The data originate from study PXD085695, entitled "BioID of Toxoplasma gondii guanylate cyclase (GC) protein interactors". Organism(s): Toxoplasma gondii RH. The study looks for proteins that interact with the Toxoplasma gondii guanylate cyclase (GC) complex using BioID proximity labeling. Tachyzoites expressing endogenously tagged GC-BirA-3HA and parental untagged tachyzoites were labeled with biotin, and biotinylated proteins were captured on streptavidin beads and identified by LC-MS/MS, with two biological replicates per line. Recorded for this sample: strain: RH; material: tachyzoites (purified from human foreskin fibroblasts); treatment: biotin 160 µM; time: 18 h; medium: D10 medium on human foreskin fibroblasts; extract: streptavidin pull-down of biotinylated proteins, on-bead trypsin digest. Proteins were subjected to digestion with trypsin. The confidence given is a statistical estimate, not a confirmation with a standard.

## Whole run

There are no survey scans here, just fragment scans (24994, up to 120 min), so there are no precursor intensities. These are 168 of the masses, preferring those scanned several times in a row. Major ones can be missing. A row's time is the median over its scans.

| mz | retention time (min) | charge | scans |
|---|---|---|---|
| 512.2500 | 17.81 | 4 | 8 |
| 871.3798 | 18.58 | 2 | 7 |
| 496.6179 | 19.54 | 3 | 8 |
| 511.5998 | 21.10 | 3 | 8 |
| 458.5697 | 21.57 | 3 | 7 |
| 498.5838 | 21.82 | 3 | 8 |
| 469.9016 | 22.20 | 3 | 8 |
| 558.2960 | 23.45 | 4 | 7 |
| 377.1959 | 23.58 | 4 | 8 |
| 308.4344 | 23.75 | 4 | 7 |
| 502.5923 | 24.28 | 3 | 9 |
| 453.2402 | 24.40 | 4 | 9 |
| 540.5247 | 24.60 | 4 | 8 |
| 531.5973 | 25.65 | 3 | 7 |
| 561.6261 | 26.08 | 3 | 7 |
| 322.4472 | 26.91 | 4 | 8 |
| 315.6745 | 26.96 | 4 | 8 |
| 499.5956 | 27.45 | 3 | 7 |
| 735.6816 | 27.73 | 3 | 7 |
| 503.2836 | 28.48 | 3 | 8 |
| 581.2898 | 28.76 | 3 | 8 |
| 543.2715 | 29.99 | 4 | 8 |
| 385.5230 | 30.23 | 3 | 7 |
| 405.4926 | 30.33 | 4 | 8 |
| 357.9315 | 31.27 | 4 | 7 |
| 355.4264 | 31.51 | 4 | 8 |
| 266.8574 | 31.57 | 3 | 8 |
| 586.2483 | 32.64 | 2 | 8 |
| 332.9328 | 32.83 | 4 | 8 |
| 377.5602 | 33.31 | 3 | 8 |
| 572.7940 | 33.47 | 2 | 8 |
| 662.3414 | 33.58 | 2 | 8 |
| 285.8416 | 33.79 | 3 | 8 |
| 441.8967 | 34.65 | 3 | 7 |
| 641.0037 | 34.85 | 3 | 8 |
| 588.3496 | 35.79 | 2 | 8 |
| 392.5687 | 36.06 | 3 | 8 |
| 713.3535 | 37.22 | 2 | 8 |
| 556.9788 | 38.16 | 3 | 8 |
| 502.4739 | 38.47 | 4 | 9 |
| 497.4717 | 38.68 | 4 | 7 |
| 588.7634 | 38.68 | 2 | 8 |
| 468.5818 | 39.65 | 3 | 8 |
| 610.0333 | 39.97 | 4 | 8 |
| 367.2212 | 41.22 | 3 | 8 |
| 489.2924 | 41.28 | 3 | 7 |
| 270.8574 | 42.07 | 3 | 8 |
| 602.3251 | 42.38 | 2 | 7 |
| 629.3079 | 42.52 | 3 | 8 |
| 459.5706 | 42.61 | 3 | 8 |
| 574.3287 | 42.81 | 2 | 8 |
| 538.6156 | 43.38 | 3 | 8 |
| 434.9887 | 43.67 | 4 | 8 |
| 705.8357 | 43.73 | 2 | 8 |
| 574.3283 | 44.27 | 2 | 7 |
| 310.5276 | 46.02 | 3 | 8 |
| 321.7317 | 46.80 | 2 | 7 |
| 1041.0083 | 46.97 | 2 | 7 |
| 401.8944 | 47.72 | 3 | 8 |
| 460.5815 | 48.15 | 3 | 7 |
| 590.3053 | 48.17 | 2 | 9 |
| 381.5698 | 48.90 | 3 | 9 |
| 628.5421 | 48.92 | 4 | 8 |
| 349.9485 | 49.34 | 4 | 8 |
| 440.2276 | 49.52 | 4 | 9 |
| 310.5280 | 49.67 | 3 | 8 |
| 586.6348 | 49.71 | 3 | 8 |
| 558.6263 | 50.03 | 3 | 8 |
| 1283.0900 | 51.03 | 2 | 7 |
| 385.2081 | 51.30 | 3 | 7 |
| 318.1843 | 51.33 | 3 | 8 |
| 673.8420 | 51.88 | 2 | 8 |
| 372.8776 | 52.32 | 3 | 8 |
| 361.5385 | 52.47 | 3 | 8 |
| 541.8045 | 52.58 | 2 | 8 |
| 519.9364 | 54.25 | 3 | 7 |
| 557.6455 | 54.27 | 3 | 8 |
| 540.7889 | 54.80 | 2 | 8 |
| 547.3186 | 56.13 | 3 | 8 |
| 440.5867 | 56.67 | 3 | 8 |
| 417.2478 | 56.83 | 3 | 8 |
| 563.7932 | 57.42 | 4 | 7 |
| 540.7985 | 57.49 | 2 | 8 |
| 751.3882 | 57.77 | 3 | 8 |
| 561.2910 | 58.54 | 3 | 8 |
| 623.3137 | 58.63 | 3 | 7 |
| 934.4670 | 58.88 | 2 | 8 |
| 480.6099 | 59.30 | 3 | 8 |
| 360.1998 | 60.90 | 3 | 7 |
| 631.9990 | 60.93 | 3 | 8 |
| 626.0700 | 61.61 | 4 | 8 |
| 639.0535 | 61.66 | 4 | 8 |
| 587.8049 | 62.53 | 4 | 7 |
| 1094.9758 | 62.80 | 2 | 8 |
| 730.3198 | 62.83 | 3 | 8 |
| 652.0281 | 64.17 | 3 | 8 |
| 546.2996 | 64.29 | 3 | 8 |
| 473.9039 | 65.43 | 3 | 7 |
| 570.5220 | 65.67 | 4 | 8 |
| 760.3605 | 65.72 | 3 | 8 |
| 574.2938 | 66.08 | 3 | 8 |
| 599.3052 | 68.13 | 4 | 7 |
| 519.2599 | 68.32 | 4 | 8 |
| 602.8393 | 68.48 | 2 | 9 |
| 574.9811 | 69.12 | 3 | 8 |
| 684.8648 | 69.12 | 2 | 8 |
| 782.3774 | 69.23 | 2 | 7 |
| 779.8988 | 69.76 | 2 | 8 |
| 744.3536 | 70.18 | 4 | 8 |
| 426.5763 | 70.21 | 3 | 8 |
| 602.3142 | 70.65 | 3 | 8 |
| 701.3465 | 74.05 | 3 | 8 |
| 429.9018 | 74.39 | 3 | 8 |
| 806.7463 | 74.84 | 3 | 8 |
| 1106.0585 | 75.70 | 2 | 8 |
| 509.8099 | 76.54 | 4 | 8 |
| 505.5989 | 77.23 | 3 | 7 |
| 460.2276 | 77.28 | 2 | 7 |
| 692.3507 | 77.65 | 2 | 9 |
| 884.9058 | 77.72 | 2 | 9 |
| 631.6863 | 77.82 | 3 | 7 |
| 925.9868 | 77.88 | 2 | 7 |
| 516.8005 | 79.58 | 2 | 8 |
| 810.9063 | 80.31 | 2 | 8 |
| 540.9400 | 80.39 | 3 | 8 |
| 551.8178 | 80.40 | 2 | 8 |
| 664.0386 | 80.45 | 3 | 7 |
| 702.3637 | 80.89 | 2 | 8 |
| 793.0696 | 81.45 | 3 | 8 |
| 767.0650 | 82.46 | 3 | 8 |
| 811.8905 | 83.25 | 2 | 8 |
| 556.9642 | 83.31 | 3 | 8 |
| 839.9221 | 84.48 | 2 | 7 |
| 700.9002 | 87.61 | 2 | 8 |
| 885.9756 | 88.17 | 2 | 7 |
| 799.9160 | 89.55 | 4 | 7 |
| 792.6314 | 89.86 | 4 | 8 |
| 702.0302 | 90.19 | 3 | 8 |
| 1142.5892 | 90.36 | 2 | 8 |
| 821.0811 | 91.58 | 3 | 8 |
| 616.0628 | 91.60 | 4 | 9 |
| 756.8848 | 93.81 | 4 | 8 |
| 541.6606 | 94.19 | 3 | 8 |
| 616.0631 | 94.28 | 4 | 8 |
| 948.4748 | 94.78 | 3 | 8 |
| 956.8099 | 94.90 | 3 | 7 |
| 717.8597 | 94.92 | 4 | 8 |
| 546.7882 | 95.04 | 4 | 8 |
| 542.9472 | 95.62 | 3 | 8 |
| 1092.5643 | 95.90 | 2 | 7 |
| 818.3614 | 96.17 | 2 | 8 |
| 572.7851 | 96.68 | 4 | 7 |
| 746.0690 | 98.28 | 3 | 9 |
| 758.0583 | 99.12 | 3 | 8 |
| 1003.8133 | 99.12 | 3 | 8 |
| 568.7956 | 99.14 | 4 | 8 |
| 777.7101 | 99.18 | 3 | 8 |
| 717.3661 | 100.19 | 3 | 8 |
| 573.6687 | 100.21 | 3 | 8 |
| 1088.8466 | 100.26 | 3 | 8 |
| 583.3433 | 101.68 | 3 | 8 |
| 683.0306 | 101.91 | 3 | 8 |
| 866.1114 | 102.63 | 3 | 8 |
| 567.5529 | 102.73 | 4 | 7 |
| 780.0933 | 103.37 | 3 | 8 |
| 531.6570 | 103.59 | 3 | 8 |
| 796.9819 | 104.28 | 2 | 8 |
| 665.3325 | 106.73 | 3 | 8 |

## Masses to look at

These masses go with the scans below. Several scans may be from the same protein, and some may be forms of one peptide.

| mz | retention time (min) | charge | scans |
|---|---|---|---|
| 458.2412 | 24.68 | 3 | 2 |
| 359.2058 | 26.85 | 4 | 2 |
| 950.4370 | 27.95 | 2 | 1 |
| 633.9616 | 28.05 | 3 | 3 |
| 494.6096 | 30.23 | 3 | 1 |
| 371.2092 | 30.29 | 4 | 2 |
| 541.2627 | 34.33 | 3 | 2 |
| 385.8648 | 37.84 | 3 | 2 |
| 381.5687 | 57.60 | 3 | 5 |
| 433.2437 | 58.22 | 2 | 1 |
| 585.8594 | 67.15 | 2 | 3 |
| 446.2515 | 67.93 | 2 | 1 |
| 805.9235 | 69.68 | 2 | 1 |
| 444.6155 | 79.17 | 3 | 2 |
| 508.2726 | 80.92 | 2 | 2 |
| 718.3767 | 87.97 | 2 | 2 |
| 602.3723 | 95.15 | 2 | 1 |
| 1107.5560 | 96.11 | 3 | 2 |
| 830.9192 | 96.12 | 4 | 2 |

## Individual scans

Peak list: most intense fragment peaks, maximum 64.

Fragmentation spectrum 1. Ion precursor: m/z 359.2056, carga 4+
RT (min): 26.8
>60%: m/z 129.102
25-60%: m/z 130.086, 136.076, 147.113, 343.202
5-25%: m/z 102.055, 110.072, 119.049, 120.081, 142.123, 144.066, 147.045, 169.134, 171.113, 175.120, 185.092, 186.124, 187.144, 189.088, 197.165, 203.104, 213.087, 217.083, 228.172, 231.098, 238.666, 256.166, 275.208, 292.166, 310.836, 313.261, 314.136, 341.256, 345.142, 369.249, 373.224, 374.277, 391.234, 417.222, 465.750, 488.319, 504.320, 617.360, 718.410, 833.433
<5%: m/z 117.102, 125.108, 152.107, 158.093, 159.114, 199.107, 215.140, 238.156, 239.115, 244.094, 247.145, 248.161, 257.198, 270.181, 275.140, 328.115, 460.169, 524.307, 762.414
Best match: YKVLPDTENVKK (confidence 0.99)
Peak identities:
102.06,E immonium
129.10,y1-H2O
130.09,y1-NH3
136.08,Y immonium
147.11,y1
257.20,y2-H2O
275.14,b2-NH3
275.21,y2
292.17,b2
310.84,y8^3
314.14,int. PDT
341.26,int. KVL
345.14,int. TEN
373.22,b3-H2O
374.28,y3
391.23,b3
417.22,y7^2
460.17,int. DTEN
465.75,y8^2
488.32,y4
504.32,b4
617.36,y5
718.41,y6
833.43,y7

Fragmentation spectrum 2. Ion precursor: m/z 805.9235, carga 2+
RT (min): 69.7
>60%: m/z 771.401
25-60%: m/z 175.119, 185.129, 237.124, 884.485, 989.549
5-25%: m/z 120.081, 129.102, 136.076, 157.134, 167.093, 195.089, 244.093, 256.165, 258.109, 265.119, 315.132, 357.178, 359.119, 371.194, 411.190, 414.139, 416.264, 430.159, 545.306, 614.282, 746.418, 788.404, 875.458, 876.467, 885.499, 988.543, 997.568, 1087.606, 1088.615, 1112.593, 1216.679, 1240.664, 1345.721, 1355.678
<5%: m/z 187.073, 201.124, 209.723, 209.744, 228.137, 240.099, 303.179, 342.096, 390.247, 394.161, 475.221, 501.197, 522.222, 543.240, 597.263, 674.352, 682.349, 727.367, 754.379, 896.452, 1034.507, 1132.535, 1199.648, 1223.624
Best match: LAADQDILPEEIQR (confidence 0.99)
Peak identities:
157.13,a2
175.12,y1
185.13,b2
187.07,int. AD
244.09,int. DQ
256.17,b3
258.11,int. AAD
303.18,y2
315.13,int. ADQ
357.18,int. QDI
359.12,int. DQD
371.19,b4
416.26,y3
430.16,int. ADQD
545.31,y4
597.26,b6-NH3
614.28,b6
674.35,y5
727.37,b7
754.38,y6-NH3
771.40,y6
884.49,y7
997.57,y8
1112.59,y9
1223.62,y10-NH3
1240.66,y10
1355.68,y11

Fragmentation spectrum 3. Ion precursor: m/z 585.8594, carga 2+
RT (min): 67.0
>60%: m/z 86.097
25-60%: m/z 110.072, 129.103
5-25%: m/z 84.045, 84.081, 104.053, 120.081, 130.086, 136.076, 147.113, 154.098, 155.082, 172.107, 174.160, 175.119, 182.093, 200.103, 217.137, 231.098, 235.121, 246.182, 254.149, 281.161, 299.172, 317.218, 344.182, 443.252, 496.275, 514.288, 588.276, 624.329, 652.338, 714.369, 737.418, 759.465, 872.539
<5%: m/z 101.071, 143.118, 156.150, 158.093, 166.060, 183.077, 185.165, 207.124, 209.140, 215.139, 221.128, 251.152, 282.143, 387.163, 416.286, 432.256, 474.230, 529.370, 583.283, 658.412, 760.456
Best match: QAVITEIVAVK (confidence 0.99)
Peak identities:
84.05,E-H2O immonium
84.08,K-NH3 immonium
86.10,L/I immonium
101.07,a1
129.10,y1-H2O
130.09,y1-NH3
147.11,y1
172.11,a2
182.09,b2-H2O
183.08,b2-NH3
200.10,b2
215.14,int. IT
231.10,int. TE
246.18,y2
281.16,b3-H2O
282.14,b3-NH3
299.17,b3
317.22,y3
344.18,int. ITE
416.29,y4
443.25,int. VITE
496.28,b5-NH3
529.37,y5
624.33,b6-H2O
658.41,y6
737.42,b7-H2O
759.47,y7
872.54,y8

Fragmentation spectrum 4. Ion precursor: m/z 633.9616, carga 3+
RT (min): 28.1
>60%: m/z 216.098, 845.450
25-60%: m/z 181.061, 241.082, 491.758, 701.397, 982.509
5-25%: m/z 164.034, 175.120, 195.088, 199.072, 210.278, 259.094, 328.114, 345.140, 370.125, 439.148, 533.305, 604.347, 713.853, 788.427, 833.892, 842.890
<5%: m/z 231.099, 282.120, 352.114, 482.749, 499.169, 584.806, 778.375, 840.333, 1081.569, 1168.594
Best match: SQEEEESVHGSPAGTLSR (confidence 0.99)
Peak identities:
175.12,y1
195.09,int. HG
199.07,b2-NH3
216.10,b2
231.10,int. EE-CO
241.08,int. EE-H2O
259.09,int. EE
282.12,int. HGS
328.11,b3-NH3
345.14,b3
482.75,y10-H2O^2
491.76,y10^2
533.31,y5
584.81,y12^2
604.35,y6
701.40,y7
713.85,y14^2
778.38,y15^2
788.43,y8
833.89,y16-H2O^2
842.89,y16^2
845.45,y9
982.51,y10
1081.57,y11
1168.59,y12

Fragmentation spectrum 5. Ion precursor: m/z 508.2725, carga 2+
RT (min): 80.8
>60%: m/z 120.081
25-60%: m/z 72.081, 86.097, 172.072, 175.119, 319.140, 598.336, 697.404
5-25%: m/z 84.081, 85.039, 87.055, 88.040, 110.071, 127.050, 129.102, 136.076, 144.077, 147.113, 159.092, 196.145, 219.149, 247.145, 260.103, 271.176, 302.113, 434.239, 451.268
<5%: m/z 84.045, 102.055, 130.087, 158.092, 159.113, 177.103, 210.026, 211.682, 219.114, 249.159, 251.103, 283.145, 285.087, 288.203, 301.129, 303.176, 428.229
Best match: NGFVFYLR (confidence 0.99)
Peak identities:
72.08,V immonium
86.10,L/I immonium
87.06,a1
120.08,F immonium
136.08,Y immonium
144.08,a2
158.09,y1-NH3
172.07,b2
175.12,y1
219.15,int. FV-CO
247.15,int. FV
271.18,y2-NH3
288.20,y2
301.13,b3-H2O
302.11,b3-NH3
319.14,b3
434.24,y3-NH3
451.27,y3
598.34,y4
697.40,y5

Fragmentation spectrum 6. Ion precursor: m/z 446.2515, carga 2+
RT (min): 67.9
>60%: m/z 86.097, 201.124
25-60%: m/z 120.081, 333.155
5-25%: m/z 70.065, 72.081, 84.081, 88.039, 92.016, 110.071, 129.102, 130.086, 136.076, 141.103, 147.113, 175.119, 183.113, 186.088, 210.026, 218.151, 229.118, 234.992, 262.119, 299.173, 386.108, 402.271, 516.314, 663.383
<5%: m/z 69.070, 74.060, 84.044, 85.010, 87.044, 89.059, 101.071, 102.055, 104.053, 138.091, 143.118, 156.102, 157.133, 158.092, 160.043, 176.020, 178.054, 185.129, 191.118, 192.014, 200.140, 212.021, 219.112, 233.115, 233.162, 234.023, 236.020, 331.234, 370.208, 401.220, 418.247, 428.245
Best match: DLFNAIAK (confidence 0.99)
Peak identities:
84.08,K-NH3 immonium
86.10,L/I immonium
88.04,a1
120.08,F immonium
129.10,y1-H2O
130.09,y1-NH3
147.11,y1
157.13,int. AI-CO
158.09,int. NA-CO
185.13,int. AI
186.09,int. NA
200.14,y2-H2O
201.12,a2
218.15,y2
229.12,b2
262.12,int. FN
299.17,int. NAI
331.23,y3
333.16,int. FNA
370.21,int. NAIA
402.27,y4
516.31,y5
663.38,y6

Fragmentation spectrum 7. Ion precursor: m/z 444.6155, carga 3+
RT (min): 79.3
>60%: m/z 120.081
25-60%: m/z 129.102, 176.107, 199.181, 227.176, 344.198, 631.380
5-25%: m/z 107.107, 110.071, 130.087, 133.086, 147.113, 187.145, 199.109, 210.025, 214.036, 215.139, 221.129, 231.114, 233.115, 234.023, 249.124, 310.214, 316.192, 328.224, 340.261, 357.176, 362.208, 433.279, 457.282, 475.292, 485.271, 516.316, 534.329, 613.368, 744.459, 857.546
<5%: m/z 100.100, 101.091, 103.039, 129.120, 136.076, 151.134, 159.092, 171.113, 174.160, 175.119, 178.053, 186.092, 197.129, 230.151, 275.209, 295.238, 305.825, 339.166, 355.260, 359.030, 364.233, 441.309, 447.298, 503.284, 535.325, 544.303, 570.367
Best match: FTLLLLPTGTKK (confidence 0.99)
Peak identities:
120.08,F immonium
129.10,y1-H2O
130.09,y1-NH3
147.11,y1
171.11,int. PT-CO
187.15,int. TL-CO
197.13,int. TL-H2O
199.11,int. PT
199.18,int. LL-CO
215.14,int. TL
221.13,a2
227.18,int. LL
230.15,int. TK
231.11,b2-H2O
249.12,b2
275.21,y2
310.21,int. TLL-H2O
316.19,y6^2
328.22,int. TLL
340.26,int. LLL
344.20,b3-H2O
357.18,int. PTGT
362.21,b3
433.28,y4
441.31,int. TLLL
447.30,a4
457.28,b4-H2O
475.29,b4
485.27,int. PTGTK
516.32,y5-H2O
534.33,y5
570.37,b5-H2O
613.37,y6-H2O
631.38,y6
744.46,y7
857.55,y8

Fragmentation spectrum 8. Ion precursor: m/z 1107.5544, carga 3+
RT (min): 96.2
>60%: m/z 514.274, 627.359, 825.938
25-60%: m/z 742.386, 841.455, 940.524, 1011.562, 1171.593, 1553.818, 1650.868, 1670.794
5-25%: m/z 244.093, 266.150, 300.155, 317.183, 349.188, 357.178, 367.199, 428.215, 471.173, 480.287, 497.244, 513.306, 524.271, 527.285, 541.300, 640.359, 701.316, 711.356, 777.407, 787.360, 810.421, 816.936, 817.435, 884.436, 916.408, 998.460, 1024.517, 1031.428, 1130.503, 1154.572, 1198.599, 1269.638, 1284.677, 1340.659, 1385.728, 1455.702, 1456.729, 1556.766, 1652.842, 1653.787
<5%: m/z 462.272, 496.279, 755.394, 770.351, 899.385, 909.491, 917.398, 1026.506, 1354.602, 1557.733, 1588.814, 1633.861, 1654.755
Best match: ALDQLVDEGKEAADTNPPATLC(cam)AVVDLPQNR (confidence 0.99)
Peak identities:
244.09,int. DQ
266.15,int. PPA
300.16,b3
357.18,int. LDQ
367.20,int. PPAT
428.22,b4
497.24,y4-NH3
513.31,a5
514.27,y4
524.27,b5-NH3
541.30,b5
627.36,y5
742.39,y6
755.39,b7
777.41,y14^2
816.94,y15-H2O^2
817.44,y15-H2O^2 M+1
825.94,y15^2
841.46,y7
884.44,b8
940.52,y8
1011.56,y9
1026.51,y19^2
1154.57,y10-NH3
1171.59,y10
1198.60,b11
1269.64,b12
1284.68,y11
1385.73,y12
1455.70,b14
1553.82,y14
1650.87,y15
1670.79,b16

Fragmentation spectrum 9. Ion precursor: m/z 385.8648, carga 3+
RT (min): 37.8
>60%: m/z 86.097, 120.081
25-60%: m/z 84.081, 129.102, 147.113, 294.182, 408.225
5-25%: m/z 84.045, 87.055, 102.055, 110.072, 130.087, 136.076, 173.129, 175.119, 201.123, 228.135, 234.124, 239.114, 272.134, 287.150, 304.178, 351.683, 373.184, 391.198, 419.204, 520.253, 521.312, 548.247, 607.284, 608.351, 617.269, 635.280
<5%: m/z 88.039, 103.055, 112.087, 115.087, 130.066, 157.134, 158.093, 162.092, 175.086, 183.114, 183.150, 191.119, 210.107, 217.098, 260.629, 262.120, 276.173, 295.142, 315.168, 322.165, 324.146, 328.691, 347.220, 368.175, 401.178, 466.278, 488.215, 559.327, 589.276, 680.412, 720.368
Best match: FRDESLNFK (confidence 0.99)
Peak identities:
84.05,E-H2O immonium
84.08,K-NH3 immonium
86.10,L/I immonium
87.06,N immonium
88.04,D immonium
102.06,E immonium
112.09,R-NH3 immonium
120.08,F immonium
129.10,y1-H2O
130.09,y1-NH3
147.11,y1
173.13,int. SL-CO
183.11,int. SL-H2O
201.12,int. SL
210.11,b3^2
228.14,int. LN
234.12,int. NF-CO
262.12,int. NF
272.13,int. RD
276.17,y2-H2O
287.15,b2-NH3
294.18,y2
304.18,b2
315.17,int. SLN
391.20,y3-NH3
401.18,int. RDE
408.23,y3
419.20,b3
520.25,a4
521.31,y4
548.25,b4
607.28,a5
617.27,b5-H2O
635.28,b5

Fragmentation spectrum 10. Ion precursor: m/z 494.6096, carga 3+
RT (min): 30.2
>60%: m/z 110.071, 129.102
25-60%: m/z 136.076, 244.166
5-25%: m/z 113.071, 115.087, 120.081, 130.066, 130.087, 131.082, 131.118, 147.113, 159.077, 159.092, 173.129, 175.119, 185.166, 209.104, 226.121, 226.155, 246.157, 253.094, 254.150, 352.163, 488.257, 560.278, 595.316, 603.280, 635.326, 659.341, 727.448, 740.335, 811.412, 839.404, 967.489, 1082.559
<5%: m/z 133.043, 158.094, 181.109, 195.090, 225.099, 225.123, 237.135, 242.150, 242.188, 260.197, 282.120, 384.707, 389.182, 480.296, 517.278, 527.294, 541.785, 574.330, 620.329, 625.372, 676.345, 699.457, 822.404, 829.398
Best match: ASIKPQYVDHVPK (confidence 0.99)
Peak identities:
110.07,H immonium
129.10,y1-H2O
130.09,y1-NH3
131.08,a2
136.08,Y immonium
147.11,y1
159.08,b2
226.16,y2-H2O
244.17,y2
254.15,b3-H2O
352.16,int. VDH
389.18,int. PQY
480.30,y4
517.28,int. KPQY
541.79,y9^2
595.32,y5
603.28,int. PQYVD
625.37,b6
659.34,b12-H2O^2
740.34,int. PQYVDH
967.49,y8-H2O
1082.56,y9

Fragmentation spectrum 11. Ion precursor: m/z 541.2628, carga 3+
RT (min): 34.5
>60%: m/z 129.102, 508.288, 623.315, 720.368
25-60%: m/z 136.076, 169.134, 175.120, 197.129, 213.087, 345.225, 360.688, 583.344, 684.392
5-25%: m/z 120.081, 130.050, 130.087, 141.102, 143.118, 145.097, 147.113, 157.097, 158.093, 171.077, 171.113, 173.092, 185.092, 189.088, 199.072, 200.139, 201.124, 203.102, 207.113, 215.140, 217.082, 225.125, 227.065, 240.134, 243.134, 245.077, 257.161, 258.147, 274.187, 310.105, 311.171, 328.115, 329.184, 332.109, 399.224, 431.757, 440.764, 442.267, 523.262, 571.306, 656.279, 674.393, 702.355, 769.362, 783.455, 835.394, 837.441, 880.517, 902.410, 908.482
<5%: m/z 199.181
Best match: AKELESEDPDYAVR (confidence 0.99)
Peak identities:
136.08,Y immonium
143.12,int. AV-CO
158.09,y1-NH3
171.11,int. AV
175.12,y1
185.09,int. DP-CO
189.09,int. ES-CO
199.07,int. ES-H2O
200.14,b2
213.09,int. DP
215.14,int. EL-CO
217.08,int. ES
225.13,int. EL-H2O
227.07,int. ED-H2O
240.13,int. KE-H2O
243.13,int. EL
245.08,int. ED
257.16,y2-NH3
258.15,int. KE
274.19,y2
311.17,b3-H2O
328.12,int. DPD
329.18,b3
332.11,int. SED
345.23,y3
360.69,y6^2
442.27,b4
508.29,y4
571.31,b5
623.32,y5
702.36,y6-H2O
720.37,y6
835.39,y7
902.41,b8

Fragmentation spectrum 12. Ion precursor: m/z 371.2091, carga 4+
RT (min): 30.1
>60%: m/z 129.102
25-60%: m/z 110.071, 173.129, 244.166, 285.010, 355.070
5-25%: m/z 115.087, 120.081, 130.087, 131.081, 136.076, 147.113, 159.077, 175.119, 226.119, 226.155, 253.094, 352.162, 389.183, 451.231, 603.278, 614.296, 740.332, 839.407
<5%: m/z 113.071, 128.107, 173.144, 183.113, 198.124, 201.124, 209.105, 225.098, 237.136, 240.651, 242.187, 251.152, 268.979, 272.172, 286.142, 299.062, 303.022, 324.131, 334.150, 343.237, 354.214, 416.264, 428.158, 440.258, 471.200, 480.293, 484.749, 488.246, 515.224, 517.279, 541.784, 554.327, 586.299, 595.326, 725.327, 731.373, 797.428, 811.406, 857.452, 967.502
The same neutral mass as scan 10, at another charge and at about the same time. Recurring here: scan 10's b2, y1, y2, y4, y5 and y9^2.
Best match: ASIKPQYVDHVPK (confidence 0.99)
Peak identities:
110.07,H immonium
129.10,y1-H2O
130.09,y1-NH3
131.08,a2
136.08,Y immonium
147.11,y1
159.08,b2
226.16,y2-H2O
240.65,y4^2
244.17,y2
343.24,y3
352.16,int. VDH
354.21,int. KPQ
389.18,int. PQY
451.23,int. VDHV
480.29,y4
484.75,y8-NH3^2
515.22,int. YVDH
517.28,int. KPQY
541.78,y9^2
595.33,y5
603.28,int. PQYVD
857.45,y7
967.50,y8-H2O

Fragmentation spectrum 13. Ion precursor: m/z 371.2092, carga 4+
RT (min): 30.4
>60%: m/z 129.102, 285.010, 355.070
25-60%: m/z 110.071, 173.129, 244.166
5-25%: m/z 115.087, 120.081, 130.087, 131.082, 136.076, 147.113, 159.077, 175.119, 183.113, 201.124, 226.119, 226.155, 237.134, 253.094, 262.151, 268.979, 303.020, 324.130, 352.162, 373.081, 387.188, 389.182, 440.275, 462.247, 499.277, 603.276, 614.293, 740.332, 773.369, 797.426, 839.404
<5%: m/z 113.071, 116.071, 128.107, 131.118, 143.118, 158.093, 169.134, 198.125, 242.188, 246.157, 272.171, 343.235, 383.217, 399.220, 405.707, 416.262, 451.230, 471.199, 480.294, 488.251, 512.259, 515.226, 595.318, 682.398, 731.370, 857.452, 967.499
Same precursor as scan 12 and at about the same time. Shared peaks include scan 12's b2, y1, y2, y3, y4, y5 and y7.
Best match: ASIKPQYVDHVPK (confidence 0.99)
Peak identities:
110.07,H immonium
129.10,y1-H2O
130.09,y1-NH3
131.08,a2
136.08,Y immonium
147.11,y1
159.08,b2
226.16,y2-H2O
244.17,y2
343.24,y3
352.16,int. VDH
389.18,int. PQY
451.23,int. VDHV
480.29,y4
488.25,int. PQYV
515.23,int. YVDH
595.32,y5
603.28,int. PQYVD
857.45,y7
967.50,y8-H2O

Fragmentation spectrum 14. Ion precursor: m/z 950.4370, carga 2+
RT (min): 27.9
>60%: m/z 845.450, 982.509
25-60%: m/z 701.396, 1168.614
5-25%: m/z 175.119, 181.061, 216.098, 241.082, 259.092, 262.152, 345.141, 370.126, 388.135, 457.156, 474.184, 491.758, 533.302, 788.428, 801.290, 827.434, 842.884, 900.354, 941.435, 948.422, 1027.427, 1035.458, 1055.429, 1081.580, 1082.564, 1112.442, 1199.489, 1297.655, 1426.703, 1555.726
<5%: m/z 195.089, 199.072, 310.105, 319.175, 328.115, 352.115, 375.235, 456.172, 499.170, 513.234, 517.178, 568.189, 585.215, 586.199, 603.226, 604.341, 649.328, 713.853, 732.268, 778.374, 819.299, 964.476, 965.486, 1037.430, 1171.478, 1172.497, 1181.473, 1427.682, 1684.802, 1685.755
The same neutral mass as scan 4, at another charge and at about the same time. Shared peaks include that scan's y9, y10, y10^2, y11, y12, y14^2, y15^2 and y16^2.
Best match: SQEEEESVHGSPAGTLSR (confidence 0.99)
Peak identities:
175.12,y1
195.09,int. HG
199.07,b2-NH3
216.10,b2
241.08,int. EE-H2O
259.09,int. EE
262.15,y2
328.12,b3-NH3
345.14,b3
370.13,int. EEE-H2O
375.24,y3
388.14,int. EEE
456.17,b4-H2O
457.16,b4-NH3
474.18,b4
491.76,y10^2
517.18,int. EEEE
533.30,y5
585.22,b5-H2O
586.20,b5-NH3
603.23,b5
604.34,y6
649.33,y13^2
701.40,y7
713.85,y14^2
732.27,b6
778.37,y15^2
788.43,y8
801.29,b7-H2O
819.30,b7
827.43,y9-H2O
842.88,y16^2
845.45,y9
900.35,b8-H2O
941.44,precursor-H2O^2
965.49,y10-NH3
982.51,y10
1027.43,a9
1037.43,b9-H2O
1055.43,b9
1081.58,y11
1112.44,b10
1168.61,y12
1181.47,b11-H2O
1199.49,b11
1297.66,y13
1426.70,y14
1555.73,y15
1684.80,y16

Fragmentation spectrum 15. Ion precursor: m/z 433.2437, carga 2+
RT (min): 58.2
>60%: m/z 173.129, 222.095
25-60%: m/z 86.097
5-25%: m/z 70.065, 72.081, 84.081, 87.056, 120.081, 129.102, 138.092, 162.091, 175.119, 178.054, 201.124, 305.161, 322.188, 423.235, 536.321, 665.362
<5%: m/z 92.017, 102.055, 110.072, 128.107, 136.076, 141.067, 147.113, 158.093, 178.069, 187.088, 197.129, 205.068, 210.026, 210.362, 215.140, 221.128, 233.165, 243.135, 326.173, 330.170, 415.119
Best match: SLEITFR (confidence 0.99)
Peak identities:
86.10,L/I immonium
102.06,E immonium
120.08,F immonium
158.09,y1-NH3
173.13,a2
175.12,y1
197.13,int. IT-H2O
201.12,b2
215.14,int. IT
243.14,int. LE
305.16,y2-NH3
322.19,y2
330.17,b3
423.24,y3
536.32,y4
665.36,y5

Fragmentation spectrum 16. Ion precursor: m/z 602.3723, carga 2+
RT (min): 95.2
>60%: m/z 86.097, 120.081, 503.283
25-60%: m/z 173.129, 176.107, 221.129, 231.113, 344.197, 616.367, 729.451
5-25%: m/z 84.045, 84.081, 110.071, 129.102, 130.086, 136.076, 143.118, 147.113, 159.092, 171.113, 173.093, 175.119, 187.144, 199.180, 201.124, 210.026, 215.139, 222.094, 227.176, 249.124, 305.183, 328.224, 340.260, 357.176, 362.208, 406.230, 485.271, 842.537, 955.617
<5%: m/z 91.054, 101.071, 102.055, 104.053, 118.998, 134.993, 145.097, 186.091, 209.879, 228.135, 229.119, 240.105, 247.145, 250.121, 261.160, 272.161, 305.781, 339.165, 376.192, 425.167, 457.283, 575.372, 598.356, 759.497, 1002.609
Compared with scan 7, this peptide measures about 128.09 Da lighter. Shared peaks include scan 7's b2, b3 and y1. Moved by the same mass: that scan's y4 to 305.18 (y3 here), y5 to 406.23 (y4 here), y6 to 503.28 (y5 here), y7 to 616.37 (y6 here), y8 to 729.45 (y7 here).
Best match: FTLLLLPTGTK (confidence 0.99)
Peak identities:
84.08,K-NH3 immonium
86.10,L/I immonium
120.08,F immonium
129.10,y1-H2O
130.09,y1-NH3
147.11,y1
187.14,int. TL-CO
199.18,int. LL-CO
215.14,int. TL
221.13,a2
227.18,int. LL
231.11,b2-H2O
249.12,b2
305.18,y3
328.22,int. TLL
340.26,int. LLL
344.20,b3-H2O
357.18,int. PTGT
362.21,b3
406.23,y4
457.28,b4-H2O
485.27,y5-H2O
503.28,y5
598.36,y6-H2O
616.37,y6
729.45,y7
842.54,y8
955.62,y9

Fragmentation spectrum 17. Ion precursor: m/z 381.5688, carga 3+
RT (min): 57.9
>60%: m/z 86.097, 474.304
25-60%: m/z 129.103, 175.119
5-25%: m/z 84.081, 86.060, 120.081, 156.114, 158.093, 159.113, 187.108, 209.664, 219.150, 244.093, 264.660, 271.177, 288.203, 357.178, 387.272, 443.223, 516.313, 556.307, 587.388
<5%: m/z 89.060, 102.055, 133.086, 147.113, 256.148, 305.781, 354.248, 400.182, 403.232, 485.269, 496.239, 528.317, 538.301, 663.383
Best match: AKNELLSVLR (confidence 0.99)
Peak identities:
84.08,K-NH3 immonium
86.10,L/I immonium
102.06,E immonium
158.09,y1-NH3
159.11,int. SV-CO
175.12,y1
187.11,int. SV
244.09,int. NE
271.18,y2-NH3
288.20,y2
357.18,int. NEL
387.27,y3
443.22,b4
474.30,y4
485.27,int. KNEL
528.32,a5
538.30,b5-H2O
556.31,b5
587.39,y5

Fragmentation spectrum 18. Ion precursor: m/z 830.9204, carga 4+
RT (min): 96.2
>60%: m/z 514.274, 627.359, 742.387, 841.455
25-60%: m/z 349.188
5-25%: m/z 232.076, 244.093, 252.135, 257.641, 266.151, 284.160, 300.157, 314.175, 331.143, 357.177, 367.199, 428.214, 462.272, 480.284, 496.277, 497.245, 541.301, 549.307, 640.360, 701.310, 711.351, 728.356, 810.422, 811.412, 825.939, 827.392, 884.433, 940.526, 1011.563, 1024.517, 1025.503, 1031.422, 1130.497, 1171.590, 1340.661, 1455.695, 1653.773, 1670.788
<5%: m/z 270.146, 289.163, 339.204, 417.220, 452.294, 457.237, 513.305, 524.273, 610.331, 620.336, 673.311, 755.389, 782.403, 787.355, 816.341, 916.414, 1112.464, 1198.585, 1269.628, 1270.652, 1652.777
Same neutral mass as scan 8, in a different charge state and at about the same time. The peaks in common include that scan's y4, y5, y6, y7, y8, y9, y10 and y15^2.
Best match: ALDQLVDEGKEAADTNPPATLC(cam)AVVDLPQNR (confidence 0.99)
Peak identities:
232.08,int. C(cam)A
244.09,int. DQ
252.14,int. PAT-H2O
257.64,y4^2
266.15,int. PPA
270.15,int. PAT
289.16,y2
300.16,b3
331.14,int. C(cam)AV
339.20,int. LPQ
357.18,int. LDQ
367.20,int. PPAT
417.22,y3
428.21,b4
480.28,int. PPATL
497.25,y4-NH3
513.31,a5
514.27,y4
524.27,b5-NH3
541.30,b5
610.33,y5-NH3
627.36,y5
640.36,b6
728.36,b14^2
742.39,y6
755.39,b7
825.94,y15^2
827.39,b16-NH3^2
841.46,y7
884.43,b8
940.53,y8
1011.56,y9
1171.59,y10
1198.59,b11
1269.63,b12
1340.66,b13
1455.70,b14
1652.78,b16-H2O
1653.77,b16-NH3
1670.79,b16

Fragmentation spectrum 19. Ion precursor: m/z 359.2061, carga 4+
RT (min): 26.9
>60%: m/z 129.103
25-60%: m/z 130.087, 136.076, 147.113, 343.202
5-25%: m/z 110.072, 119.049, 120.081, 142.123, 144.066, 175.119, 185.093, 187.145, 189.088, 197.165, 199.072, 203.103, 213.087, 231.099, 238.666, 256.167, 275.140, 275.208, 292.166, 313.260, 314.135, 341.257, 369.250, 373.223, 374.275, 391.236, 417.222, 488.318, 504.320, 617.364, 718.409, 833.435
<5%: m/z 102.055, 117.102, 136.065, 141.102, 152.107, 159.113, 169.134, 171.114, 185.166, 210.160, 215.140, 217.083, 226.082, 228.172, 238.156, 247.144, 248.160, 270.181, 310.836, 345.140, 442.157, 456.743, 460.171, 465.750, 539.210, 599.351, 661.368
The same precursor as scan 1 and at about the same time. The peaks in common include scan 1's y3, y4, y5, y6, y7, y7^2, y8^2 and y8^3.
Best match: YKVLPDTENVKK (confidence 0.99)
Peak identities:
102.06,E immonium
129.10,y1-H2O
130.09,y1-NH3
136.08,Y immonium
147.11,y1
275.14,b2-NH3
275.21,y2
292.17,b2
310.84,y8^3
314.14,int. PDT
341.26,int. KVL
345.14,int. TEN
373.22,b3-H2O
374.28,y3
391.24,b3
417.22,y7^2
456.74,y8-H2O^2
460.17,int. DTEN
465.75,y8^2
488.32,y4
504.32,b4
599.35,y5-H2O
617.36,y5
718.41,y6
833.44,y7

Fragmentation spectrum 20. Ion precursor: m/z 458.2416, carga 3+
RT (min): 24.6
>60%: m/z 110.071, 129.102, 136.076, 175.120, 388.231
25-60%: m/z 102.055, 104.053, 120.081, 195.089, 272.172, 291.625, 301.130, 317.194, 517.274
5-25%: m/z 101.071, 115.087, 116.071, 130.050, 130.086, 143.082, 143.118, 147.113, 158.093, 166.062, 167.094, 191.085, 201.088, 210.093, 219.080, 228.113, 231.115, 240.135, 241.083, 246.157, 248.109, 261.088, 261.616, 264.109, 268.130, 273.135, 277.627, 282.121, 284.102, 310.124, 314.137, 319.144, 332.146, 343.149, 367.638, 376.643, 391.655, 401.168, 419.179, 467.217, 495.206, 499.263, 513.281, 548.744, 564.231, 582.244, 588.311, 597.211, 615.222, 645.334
Best match: IKVEEEGAEAAAR (confidence 0.99)
Peak identities:
102.06,E immonium
158.09,y1-NH3
175.12,y1
246.16,y2
317.19,y3
388.23,y4
499.26,y5-H2O
517.27,y5
588.31,y6
645.33,y7

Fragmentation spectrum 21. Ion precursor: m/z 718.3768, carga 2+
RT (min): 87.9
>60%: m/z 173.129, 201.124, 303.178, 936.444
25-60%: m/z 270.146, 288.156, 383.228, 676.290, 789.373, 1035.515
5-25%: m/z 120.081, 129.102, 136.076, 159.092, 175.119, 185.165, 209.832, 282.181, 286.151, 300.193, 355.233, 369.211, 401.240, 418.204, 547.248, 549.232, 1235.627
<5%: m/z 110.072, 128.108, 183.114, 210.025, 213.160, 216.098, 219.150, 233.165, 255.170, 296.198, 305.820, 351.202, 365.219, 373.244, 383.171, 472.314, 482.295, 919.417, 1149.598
Best match: SLSLVFLEEDQR (confidence 0.99)
Peak identities:
120.08,F immonium
173.13,a2
175.12,y1
183.11,b2-H2O
185.17,int. LV-CO
201.12,b2
213.16,int. LV
270.15,b3-H2O
282.18,int. SLV-H2O
286.15,y2-NH3
288.16,b3
300.19,int. SLV
303.18,y2
373.24,a4
383.23,b4-H2O
401.24,b4
418.20,y3
482.30,b5-H2O
547.25,y4
676.29,y5
789.37,y6
919.42,y7-NH3
936.44,y7
1035.52,y8
1235.63,y10

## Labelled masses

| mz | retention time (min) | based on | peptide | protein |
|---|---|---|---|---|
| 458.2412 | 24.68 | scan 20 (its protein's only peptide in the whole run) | IKVEEEGAEAAAR | Signal recognition particle subunit SRP72 (V4Z883) (rests on one peptide) |
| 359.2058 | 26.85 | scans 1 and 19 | YKVLPDTENVKK | Uncharacterized protein (B9PXV0) |
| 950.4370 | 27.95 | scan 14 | SQEEEESVHGSPAGTLSR | non-specific serine/threonine protein kinase (B9QIR6) |
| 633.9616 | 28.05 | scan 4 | SQEEEESVHGSPAGTLSR | non-specific serine/threonine protein kinase (B9QIR6) |
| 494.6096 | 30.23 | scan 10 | ASIKPQYVDHVPK | ABC transporter, putative (B9Q0D3) |
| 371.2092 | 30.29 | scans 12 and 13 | ASIKPQYVDHVPK | ABC transporter, putative (B9Q0D3) |
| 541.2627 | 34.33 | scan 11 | AKELESEDPDYAVR | Peroxisomal catalase (Q9XZD5) |
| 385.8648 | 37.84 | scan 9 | FRDESLNFK | ABC transporter, putative (B9Q0D3) |
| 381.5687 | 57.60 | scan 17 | AKNELLSVLR | Uncharacterized protein (B9PXV0) |
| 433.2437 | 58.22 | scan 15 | SLEITFR | ABC transporter, putative (B9Q0D3) |
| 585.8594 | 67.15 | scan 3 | QAVITEIVAVK | Uncharacterized protein (B9PXV0) |
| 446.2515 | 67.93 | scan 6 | DLFNAIAK | Peroxisomal catalase (Q9XZD5) |
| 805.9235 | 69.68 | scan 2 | LAADQDILPEEIQR | ABC transporter, putative (B9Q0D3) |
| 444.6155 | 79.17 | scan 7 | FTLLLLPTGTKK | Proliferation-associated protein 2G4, putative (B9QP72) |
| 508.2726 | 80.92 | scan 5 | NGFVFYLR | Uncharacterized protein (B9PXV0) |
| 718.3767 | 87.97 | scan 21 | SLSLVFLEEDQR | Uncharacterized protein (B9PXV0) |
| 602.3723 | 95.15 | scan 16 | FTLLLLPTGTK | Proliferation-associated protein 2G4, putative (B9QP72) |
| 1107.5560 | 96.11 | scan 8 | ALDQLVDEGKEAADTNPPATLC(cam)AVVDLPQNR | Uncharacterized protein (B9PXV0) |
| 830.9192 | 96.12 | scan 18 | ALDQLVDEGKEAADTNPPATLC(cam)AVVDLPQNR | Uncharacterized protein (B9PXV0) |

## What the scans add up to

- Scans 1, 3, 5, 8, 17, 18, 19 and 21: 6 peptides of Uncharacterized protein (BN1205_038970, B9PXV0). These scans cover residues 114-123, 159-170, 364-374 and 384-434 of its 451 residues.
- Scans 2, 9, 10, 12, 13 and 15: 4 peptides of ABC transporter, putative (BN1205_037500, B9Q0D3). These scans cover residues 177-189, 335-357 and 574-580 of its 613 residues.
- Scans 6 and 11: 2 peptides of Peroxisomal catalase (Q9XZD5). These scans cover residues 239-260 of its 502 residues.
- Scans 7 and 16: 2 peptides of Proliferation-associated protein 2G4, putative (BN1205_109470, B9QP72). These scans cover residues 400-411 of its 462 residues.